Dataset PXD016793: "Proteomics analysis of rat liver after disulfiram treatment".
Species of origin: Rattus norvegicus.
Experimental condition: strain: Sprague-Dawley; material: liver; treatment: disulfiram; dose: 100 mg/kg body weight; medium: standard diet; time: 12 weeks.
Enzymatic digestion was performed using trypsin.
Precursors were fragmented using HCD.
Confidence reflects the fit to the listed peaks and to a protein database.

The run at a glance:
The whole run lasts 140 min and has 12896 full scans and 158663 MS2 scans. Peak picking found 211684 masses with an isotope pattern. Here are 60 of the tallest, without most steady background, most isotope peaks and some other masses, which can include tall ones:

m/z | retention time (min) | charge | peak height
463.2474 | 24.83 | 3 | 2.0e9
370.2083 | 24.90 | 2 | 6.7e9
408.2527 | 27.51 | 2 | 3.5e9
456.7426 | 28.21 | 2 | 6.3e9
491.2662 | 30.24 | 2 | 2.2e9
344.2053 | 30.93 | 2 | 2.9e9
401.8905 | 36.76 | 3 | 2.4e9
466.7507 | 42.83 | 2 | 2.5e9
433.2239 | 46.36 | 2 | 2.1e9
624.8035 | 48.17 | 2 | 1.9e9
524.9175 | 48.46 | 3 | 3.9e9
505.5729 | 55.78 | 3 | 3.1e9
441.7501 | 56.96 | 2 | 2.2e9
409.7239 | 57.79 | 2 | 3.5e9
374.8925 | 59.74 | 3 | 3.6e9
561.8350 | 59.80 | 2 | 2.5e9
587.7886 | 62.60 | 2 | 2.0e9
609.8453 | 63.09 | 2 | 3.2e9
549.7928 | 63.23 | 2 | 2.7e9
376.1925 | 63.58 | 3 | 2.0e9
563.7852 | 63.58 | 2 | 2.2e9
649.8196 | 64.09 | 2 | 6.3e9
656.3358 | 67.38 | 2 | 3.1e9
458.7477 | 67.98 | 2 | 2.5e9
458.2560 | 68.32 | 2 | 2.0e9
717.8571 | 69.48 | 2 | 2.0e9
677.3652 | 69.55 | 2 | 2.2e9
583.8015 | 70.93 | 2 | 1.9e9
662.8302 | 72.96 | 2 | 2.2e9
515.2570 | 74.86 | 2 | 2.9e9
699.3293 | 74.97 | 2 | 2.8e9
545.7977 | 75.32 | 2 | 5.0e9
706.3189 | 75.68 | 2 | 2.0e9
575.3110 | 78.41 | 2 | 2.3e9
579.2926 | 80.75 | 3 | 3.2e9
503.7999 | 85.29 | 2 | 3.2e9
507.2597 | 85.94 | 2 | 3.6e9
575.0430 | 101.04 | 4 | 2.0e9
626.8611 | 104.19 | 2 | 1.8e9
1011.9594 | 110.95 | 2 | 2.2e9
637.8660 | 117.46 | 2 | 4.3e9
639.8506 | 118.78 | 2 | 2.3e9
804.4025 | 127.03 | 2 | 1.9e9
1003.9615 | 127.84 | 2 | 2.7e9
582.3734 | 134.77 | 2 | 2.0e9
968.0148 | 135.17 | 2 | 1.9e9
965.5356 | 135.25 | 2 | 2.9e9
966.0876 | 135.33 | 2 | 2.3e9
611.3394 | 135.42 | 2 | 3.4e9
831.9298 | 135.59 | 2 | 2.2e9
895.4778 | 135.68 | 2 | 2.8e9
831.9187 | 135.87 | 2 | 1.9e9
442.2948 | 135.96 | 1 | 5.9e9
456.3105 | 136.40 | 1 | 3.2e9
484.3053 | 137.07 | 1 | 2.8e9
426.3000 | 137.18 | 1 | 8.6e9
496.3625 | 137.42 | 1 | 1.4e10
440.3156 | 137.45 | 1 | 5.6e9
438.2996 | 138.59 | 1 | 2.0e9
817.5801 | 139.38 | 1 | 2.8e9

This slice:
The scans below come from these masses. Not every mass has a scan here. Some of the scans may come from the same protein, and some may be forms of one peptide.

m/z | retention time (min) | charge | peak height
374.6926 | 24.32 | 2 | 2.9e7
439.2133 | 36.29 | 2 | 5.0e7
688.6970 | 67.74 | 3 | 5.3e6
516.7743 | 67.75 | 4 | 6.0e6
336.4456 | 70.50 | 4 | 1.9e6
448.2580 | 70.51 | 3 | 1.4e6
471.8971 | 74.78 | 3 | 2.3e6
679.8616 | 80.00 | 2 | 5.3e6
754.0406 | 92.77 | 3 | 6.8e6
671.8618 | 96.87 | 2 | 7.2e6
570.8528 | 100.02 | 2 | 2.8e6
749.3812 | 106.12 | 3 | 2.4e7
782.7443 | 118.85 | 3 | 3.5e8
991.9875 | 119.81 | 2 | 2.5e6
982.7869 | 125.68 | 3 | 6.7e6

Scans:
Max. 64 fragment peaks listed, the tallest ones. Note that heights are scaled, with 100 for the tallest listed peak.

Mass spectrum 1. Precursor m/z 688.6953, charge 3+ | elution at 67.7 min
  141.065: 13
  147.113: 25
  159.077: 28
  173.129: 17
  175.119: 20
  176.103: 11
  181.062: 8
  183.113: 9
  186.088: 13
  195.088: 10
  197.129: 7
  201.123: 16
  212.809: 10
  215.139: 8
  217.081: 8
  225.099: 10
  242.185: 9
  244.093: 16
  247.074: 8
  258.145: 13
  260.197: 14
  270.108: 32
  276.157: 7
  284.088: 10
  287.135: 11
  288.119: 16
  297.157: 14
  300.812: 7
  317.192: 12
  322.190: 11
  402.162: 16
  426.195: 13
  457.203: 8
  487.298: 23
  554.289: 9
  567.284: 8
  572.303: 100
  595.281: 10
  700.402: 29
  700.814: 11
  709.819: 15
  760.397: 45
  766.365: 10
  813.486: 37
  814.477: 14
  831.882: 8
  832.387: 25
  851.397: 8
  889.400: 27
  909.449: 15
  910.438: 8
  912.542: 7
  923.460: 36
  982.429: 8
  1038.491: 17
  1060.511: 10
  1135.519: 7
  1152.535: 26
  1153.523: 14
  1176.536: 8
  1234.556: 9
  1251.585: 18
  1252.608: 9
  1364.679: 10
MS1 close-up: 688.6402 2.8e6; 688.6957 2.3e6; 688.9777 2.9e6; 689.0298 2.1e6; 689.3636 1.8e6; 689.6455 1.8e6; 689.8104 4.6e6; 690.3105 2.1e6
Proposed sequence: ASELGHSLNENVLKPAQEK
Match confidence: 99%
Source protein: ADP-ribosylation factor GTPase-activating protein 1 (Arfgap1, Q62848)
Explained peaks:
- b2-H2O, 141.07
- y1, 147.11
- b2, 159.08
- internal SL-CO, 173.13
- internal SL-H2O, 183.11
- internal GH, 195.09
- internal SL, 201.12
- internal SE, 217.08
- internal HS, 225.10
- internal LK, 242.19
- internal NE, 244.09
- y2-H2O, 258.15
- b3-H2O, 270.11
- y2, 276.16
- b3, 288.12
- internal PAQ, 297.16
- internal PAQE, 426.20
- internal NENV, 457.20
- y5-H2O, 554.29
- y5, 572.30
- b6, 595.28
- y6, 700.40
- y7, 813.49
- b9, 909.45
- y8, 912.54
- b10, 1038.49
- b11-NH3, 1135.52
- b11, 1152.54
- b12-NH3, 1234.56
- b12, 1251.59
- b13, 1364.68
Likely interfering peptide: TGQDMIENDHYASDAVAAR, charge 3, m/z 688.64; its peaks: y1 175.12, b3 287.14, y3 317.19, b4 402.16, y5 487.30, y8 760.40, y9 923.46, y10 1060.51

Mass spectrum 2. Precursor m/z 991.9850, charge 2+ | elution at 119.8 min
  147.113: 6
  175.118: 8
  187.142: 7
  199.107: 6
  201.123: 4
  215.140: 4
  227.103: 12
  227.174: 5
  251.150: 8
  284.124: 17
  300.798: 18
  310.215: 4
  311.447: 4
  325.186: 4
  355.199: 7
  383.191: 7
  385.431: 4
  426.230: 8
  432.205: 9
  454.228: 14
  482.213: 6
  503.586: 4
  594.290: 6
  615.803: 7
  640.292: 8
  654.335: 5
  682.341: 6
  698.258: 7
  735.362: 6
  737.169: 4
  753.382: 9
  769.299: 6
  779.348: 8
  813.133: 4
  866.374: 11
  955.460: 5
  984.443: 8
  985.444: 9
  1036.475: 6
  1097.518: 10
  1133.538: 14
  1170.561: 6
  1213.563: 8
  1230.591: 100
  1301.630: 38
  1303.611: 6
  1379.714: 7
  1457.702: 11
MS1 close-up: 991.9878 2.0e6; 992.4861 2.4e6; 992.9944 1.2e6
Proposed sequence: ADLPEGVAPPGLSPAEFC(+57.02)R
Match confidence: 99%
Source protein: Mitochondrial Rho GTPase 2 (Rhot2, Q7TSA0)
Explained peaks:
- y1, 175.12
- internal PE-CO, 199.11
- internal LS, 201.12
- internal PE, 227.10
- internal PEG, 284.12
- internal GVAP, 325.19
- internal PGLS, 355.20
- internal PEGV, 383.19
- internal PEGVA, 454.23
- y3, 482.21
- y11++, 615.80
- b7, 682.34
- b8-H2O, 735.36
- b8, 753.38
- y6, 779.35
- y7, 866.37
- y9, 1036.48
- y10, 1133.54
- y11-NH3, 1213.56
- y11, 1230.59
- y12, 1301.63
- y14, 1457.70

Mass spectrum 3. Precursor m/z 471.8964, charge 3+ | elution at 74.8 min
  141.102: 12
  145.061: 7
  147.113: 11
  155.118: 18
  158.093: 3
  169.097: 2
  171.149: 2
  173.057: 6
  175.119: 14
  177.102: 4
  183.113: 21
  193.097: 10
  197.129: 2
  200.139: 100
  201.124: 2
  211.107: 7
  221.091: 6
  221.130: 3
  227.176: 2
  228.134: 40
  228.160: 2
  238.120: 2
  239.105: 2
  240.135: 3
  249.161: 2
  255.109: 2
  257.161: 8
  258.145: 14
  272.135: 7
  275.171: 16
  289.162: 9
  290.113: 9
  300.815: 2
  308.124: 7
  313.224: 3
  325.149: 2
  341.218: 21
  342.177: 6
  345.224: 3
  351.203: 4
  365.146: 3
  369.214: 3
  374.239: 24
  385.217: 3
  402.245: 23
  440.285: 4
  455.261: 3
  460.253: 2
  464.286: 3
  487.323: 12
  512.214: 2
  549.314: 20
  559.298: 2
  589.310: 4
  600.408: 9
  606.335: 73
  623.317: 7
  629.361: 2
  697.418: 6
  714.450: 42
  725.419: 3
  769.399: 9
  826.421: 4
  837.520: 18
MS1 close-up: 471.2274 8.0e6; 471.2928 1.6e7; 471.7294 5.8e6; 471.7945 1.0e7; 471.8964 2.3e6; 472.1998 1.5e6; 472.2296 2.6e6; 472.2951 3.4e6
Proposed sequence: not identified

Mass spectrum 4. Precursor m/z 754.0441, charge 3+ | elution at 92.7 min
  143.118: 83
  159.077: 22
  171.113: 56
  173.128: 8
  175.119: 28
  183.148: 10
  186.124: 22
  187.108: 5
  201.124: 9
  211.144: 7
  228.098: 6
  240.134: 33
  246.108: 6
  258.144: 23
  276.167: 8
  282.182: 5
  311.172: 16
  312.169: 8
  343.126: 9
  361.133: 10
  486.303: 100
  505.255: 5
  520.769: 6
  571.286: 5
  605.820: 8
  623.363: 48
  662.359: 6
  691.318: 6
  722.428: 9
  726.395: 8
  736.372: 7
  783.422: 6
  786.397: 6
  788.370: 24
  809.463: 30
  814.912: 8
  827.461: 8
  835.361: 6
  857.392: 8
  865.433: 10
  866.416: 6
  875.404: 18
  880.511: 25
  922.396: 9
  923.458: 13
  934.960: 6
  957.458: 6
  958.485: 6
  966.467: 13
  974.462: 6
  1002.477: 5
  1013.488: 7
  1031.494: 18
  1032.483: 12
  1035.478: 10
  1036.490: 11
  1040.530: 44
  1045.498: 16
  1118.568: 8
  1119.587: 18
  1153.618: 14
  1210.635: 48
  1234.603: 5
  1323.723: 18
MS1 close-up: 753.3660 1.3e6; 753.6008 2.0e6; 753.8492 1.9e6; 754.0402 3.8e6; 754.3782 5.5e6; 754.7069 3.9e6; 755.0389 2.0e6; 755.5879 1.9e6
Proposed sequence: AVSASDTGTM(+15.99)LGLC(+57.02)ASVHPLTR
Match confidence: 99%
Source protein: Solute carrier family 22 member 18 (Slc67a1, Q6AY78)
Explained peaks:
- a2, 143.12
- internal SA, 159.08
- b2, 171.11
- y1, 175.12
- internal PL-CO, 183.15
- y3-H2O++, 186.12
- internal VS, 187.11
- internal PL, 211.14
- internal SAS-H2O, 228.10
- b3-H2O, 240.13
- internal SAS, 246.11
- b3, 258.14
- y2, 276.17
- b4-H2O, 311.17
- internal SASD, 361.13
- y4, 486.30
- y9++, 520.77
- y11++, 605.82
- y5, 623.36
- y12++, 662.36
- y6, 722.43
- y14++, 786.40
- y7, 809.46
- y15++, 814.91
- y16++, 865.43
- y8, 880.51
- y18-H2O++, 957.46
- y18++, 966.47
- y20-H2O++, 1036.49
- y9, 1040.53
- y20++, 1045.50
- y10, 1153.62
- y11, 1210.64
- y12, 1323.72

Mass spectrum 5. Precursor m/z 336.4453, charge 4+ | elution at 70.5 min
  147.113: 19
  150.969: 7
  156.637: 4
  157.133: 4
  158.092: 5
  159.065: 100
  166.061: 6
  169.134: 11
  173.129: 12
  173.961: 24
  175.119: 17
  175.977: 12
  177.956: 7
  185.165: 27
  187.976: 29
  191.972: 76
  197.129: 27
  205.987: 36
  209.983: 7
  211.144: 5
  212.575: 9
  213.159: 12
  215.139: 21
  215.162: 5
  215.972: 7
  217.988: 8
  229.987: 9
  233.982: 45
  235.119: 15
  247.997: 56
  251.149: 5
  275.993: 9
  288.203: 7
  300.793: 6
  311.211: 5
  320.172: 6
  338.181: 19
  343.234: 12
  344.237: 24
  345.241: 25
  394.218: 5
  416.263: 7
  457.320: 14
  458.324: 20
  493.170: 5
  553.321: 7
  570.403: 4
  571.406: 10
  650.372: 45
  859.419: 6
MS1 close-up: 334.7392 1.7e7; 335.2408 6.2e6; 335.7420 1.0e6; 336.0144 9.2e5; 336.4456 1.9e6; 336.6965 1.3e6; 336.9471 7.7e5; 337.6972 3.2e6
Proposed sequence: LELSLHPHQLR
Match confidence: 90%
Source protein: Thyroid hormone receptor interactor 4 (Trip4, A0ABK0LWZ7)
Explained peaks:
- y1-NH3, 158.09
- y1, 175.12
- a2, 215.14
- y2, 288.20
- y6++, 394.22
- y3, 416.26
- y4, 553.32
- y5, 650.37

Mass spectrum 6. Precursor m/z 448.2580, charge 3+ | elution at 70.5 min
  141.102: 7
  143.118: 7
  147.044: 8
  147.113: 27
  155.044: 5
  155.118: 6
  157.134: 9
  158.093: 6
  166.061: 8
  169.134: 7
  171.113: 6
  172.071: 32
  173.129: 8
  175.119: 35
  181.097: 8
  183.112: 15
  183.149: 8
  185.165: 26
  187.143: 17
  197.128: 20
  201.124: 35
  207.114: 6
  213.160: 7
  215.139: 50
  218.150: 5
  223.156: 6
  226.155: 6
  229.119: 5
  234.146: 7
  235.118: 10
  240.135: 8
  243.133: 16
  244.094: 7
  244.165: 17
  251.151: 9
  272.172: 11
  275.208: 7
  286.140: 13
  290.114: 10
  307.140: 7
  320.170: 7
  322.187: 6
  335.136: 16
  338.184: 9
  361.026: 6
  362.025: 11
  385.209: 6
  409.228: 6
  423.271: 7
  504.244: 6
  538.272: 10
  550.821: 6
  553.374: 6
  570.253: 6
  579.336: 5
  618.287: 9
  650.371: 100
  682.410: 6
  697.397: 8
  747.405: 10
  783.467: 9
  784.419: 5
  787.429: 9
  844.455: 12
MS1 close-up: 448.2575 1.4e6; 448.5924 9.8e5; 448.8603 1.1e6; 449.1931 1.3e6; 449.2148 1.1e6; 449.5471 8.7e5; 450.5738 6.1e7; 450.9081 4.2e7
Proposed sequence: LELSLHPHQLR
Match confidence: 90%
Source protein: Thyroid hormone receptor interactor 4 (Trip4, A0ABK0LWZ7)
Explained peaks:
- y1-NH3, 158.09
- y1, 175.12
- a2, 215.14
- b2, 243.13
- internal SLH-H2O, 320.17
- internal SLH, 338.18
- y9++, 550.82
- y5, 650.37
- y6, 787.43

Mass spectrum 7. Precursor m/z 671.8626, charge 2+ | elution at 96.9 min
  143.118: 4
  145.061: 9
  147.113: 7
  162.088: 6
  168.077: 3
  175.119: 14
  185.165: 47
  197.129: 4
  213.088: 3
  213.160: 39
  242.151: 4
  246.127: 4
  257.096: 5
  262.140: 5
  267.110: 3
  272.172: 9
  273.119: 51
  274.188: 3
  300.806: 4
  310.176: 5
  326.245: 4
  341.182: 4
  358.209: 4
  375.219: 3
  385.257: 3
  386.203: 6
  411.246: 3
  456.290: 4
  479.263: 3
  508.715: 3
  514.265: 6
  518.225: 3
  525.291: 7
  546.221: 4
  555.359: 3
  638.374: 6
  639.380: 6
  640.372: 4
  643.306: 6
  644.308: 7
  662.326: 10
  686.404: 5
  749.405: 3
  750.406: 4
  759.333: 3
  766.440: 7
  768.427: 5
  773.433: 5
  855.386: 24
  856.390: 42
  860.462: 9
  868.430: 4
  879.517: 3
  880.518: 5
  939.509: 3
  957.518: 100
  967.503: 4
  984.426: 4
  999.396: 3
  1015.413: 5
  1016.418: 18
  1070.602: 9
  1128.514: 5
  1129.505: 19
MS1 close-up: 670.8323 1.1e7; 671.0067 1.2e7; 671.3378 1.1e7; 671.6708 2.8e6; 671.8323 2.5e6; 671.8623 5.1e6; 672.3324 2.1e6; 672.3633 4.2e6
Proposed sequence: SGQLPSSMVALPR
Match confidence: 99%
Source protein: Solute carrier family 22 member 18 (Slc67a1, Q6AY78)
Explained peaks:
- b2, 145.06
- y1, 175.12
- y2, 272.17
- b3, 273.12
- a4, 358.21
- y3, 385.26
- b4, 386.20
- y4, 456.29
- y9++, 479.26
- y5, 555.36
- y6, 686.40
- y7, 773.43
- y8, 860.46
- y9-H2O, 939.51
- y9, 957.52
- y10, 1070.60

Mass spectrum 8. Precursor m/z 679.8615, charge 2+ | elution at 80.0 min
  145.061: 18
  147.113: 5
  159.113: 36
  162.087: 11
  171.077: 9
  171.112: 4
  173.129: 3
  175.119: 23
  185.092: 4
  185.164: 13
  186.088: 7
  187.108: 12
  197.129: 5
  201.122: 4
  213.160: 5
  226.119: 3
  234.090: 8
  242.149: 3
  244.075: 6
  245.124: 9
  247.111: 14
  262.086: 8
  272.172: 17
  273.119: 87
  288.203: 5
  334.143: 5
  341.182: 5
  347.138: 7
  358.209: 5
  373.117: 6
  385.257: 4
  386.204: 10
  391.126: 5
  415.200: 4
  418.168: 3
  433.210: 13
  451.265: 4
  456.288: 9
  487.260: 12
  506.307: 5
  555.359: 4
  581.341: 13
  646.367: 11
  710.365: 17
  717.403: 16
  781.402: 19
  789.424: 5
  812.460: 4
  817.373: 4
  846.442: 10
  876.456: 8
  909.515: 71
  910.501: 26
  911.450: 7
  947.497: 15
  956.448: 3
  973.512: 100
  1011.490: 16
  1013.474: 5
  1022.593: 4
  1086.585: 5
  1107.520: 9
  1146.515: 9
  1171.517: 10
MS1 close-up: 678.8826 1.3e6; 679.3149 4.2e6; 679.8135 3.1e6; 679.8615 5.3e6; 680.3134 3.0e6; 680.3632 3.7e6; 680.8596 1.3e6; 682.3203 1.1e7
Relative to scan 7, the neutral mass is about 16.00 Da heavier. The peaks in common include that scan's b2, b3, b4, y1, y2, y3, y4 and y5. Moved by the same mass, divided by the ion's charge: scan 7's y7 to 789.42, y8 to 876.46, y9 to 973.51, y9++ to 487.26, y10 to 1086.59.
Proposed sequence: SGQLPSSM(+15.99)VALPR
Match confidence: 99%
Source protein: Solute carrier family 22 member 18 (Slc67a1, Q6AY78)
Explained peaks:
- b2, 145.06
- y1, 175.12
- a3, 245.12
- y2, 272.17
- b3, 273.12
- internal SM(+15.99)V, 334.14
- a4, 358.21
- y3, 385.26
- b4, 386.20
- y4, 456.29
- y9++, 487.26
- y5, 555.36
- y7, 789.42
- y8-CH4SO, 812.46
- y8, 876.46
- y9-CH4SO, 909.52
- b10-H2O, 956.45
- y9, 973.51
- y10-CH4SO, 1022.59
- y10, 1086.59

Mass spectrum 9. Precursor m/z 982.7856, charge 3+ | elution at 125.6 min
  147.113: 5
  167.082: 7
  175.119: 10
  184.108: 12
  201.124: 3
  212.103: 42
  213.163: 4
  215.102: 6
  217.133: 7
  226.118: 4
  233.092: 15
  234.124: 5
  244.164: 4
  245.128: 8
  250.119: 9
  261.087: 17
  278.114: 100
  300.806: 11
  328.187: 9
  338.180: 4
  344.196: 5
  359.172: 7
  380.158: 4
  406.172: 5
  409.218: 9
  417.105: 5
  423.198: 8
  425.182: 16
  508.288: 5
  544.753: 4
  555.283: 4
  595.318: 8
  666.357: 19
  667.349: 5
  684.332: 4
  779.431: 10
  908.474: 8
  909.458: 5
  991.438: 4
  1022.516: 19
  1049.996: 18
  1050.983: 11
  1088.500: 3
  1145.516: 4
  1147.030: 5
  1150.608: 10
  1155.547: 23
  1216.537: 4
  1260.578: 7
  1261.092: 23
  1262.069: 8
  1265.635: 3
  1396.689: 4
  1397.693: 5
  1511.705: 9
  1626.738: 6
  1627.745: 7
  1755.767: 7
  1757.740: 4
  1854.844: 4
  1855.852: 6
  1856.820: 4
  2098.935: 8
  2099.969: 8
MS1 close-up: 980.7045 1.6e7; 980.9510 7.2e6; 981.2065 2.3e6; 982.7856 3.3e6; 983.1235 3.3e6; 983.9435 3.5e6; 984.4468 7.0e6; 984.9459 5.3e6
Proposed sequence: no peptide assigned

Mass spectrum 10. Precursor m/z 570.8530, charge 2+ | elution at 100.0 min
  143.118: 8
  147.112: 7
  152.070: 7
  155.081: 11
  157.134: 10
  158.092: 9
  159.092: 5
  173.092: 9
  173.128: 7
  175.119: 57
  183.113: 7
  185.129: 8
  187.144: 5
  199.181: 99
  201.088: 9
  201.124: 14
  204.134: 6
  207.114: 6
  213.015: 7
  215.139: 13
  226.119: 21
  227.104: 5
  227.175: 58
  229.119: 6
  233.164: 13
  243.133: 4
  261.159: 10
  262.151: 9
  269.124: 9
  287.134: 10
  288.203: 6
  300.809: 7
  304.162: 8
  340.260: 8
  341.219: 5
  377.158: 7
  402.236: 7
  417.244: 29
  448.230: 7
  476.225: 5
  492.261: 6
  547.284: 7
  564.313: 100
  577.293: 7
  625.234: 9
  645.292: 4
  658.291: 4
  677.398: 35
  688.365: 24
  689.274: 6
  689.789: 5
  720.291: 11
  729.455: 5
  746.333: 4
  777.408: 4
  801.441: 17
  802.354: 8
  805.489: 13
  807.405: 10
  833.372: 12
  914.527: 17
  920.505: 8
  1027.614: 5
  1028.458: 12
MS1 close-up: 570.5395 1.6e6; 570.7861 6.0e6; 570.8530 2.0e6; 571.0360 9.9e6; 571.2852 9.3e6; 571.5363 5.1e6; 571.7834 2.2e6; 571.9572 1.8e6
Proposed sequence: ILLLGEAQVGK
Match confidence: 85%
Source protein: Mitochondrial Rho GTPase 2 (Rhot2, Q7TSA0)
Explained peaks:
- y1, 147.11
- a2, 199.18
- y2, 204.13
- b2, 227.18
- b3, 340.26
- y7, 688.37
- y8, 801.44
- y9, 914.53
- y10, 1027.61

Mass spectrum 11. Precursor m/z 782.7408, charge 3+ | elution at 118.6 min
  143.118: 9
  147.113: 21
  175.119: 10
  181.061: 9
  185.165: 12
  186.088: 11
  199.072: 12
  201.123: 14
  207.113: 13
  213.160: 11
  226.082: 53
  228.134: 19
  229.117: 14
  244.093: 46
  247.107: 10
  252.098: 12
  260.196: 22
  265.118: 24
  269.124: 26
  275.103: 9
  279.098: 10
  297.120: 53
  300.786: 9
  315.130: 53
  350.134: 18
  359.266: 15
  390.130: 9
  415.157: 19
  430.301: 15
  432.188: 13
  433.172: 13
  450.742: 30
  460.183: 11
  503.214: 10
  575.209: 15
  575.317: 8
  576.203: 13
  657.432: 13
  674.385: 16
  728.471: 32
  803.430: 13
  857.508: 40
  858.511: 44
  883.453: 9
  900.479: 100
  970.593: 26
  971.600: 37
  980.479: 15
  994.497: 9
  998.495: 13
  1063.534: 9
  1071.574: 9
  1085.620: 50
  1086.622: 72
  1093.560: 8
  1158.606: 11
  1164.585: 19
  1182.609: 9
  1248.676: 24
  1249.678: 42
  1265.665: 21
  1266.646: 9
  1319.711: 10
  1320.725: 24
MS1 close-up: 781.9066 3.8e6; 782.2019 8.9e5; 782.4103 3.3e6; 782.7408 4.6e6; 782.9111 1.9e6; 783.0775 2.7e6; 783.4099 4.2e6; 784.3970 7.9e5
Proposed sequence: EYDLIVHQLATYPEVNNSIK
Match confidence: 90%
Source protein: Vacuolar protein sorting-associated protein 26A (Vps26a, Q6AY86)
Explained peaks:
- y1, 147.11
- y2, 260.20
- a2, 265.12
- b2-H2O, 275.10
- b3-H2O, 390.13
- y8++, 450.74
- b4-H2O, 503.21
- y5, 575.32
- y6, 674.39
- y7, 803.43
- y8-NH3, 883.45
- y8, 900.48
- b8-H2O, 980.48
- b8, 998.50
- y9, 1063.53
- b9-H2O, 1093.56
- y10, 1164.59
- b10, 1182.61
- b11-H2O, 1265.67
- b11-NH3, 1266.65
Likely interfering peptide: ENAYDLEANLAVLK, charge 2, m/z 781.91; its peaks: b2 244.09, b3 315.13, y3 359.27, y4 430.30, y6 657.43, y7 728.47, y8 857.51, y9 970.59, y10 1085.62, y11 1248.68, y12 1319.71

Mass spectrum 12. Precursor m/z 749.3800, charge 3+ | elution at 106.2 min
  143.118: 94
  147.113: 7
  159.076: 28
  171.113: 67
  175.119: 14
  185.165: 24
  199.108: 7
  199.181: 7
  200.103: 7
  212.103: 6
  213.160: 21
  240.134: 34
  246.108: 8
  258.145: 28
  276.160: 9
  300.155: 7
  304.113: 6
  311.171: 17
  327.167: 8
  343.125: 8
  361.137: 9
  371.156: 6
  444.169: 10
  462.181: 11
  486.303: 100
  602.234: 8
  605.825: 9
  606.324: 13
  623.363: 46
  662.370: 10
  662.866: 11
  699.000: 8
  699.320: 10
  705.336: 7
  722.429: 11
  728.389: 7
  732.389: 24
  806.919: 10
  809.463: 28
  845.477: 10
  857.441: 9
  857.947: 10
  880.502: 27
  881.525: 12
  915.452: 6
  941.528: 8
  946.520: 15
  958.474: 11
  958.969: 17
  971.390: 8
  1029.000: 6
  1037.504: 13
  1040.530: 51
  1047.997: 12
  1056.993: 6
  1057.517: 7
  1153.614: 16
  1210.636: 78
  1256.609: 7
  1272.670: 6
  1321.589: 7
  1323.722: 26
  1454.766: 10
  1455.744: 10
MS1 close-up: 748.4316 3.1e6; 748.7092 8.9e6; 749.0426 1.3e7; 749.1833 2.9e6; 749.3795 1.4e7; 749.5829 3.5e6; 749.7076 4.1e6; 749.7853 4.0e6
Proposed sequence: AVSASDTGTMLGLC(+57.02)ASVHPLTR with an M+2 precursor
Match confidence: 99%
Source protein: Solute carrier family 22 member 18 (Slc67a1, Q6AY78)
Explained peaks:
- a2, 143.12
- internal SA, 159.08
- b2, 171.11
- y1, 175.12
- b3-H2O, 240.13
- internal SAS, 246.11
- b3, 258.15
- internal SDT, 304.11
- b4-H2O, 311.17
- internal SASD, 361.14
- y4, 486.30
- y11++, 605.83
- y11++ M+1, 606.32
- y5, 623.36
- y12++, 662.37
- y12++ M+1, 662.87
- y6, 722.43
- y15++, 806.92
- y7, 809.46
- y16++, 857.44
- y16++ M+1, 857.95
- y8, 880.50
- y18++, 958.47
- y18++ M+1, 958.97
- y20-NH3++, 1029.00
- y20++, 1037.50
- y9, 1040.53
- y10, 1153.61
- y11, 1210.64
- y12, 1323.72
- y13, 1454.77

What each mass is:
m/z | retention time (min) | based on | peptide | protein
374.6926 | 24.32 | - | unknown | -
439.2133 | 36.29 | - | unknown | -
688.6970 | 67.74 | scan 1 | ASELGHSLNENVLKPAQEK | Arfgap1
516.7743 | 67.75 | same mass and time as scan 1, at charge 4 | ASELGHSLNENVLKPAQEK | Arfgap1
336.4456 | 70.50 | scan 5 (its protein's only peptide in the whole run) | LELSLHPHQLR | Trip4 (rests on one peptide)
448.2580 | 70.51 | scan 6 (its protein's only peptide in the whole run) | LELSLHPHQLR | Trip4 (rests on one peptide)
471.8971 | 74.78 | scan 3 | unknown | -
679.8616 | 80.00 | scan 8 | SGQLPSSM(+15.99)VALPR | Slc67a1
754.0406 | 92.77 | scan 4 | AVSASDTGTM(+15.99)LGLC(+57.02)ASVHPLTR | Slc67a1
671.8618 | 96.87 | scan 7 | SGQLPSSMVALPR | Slc67a1
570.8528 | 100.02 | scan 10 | ILLLGEAQVGK | Rhot2
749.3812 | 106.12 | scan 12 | AVSASDTGTMLGLC(+57.02)ASVHPLTR with an M+2 precursor | Slc67a1
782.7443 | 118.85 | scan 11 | EYDLIVHQLATYPEVNNSIK | Vps26a
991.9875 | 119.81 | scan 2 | ADLPEGVAPPGLSPAEFC(+57.02)R | Rhot2
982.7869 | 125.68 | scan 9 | unknown | -

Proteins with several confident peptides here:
- Scans 2 and 10: 2 peptides of Mitochondrial Rho GTPase 2 (Rhot2, Q7TSA0). These scans cover residues 7-17 and 530-548 of its 622 residues.
- Scans 4, 7, 8 and 12: 2 peptides of Solute carrier family 22 member 18 (Slc67a1, Q6AY78). These scans cover residues 2-14 and 344-365 of its 412 residues.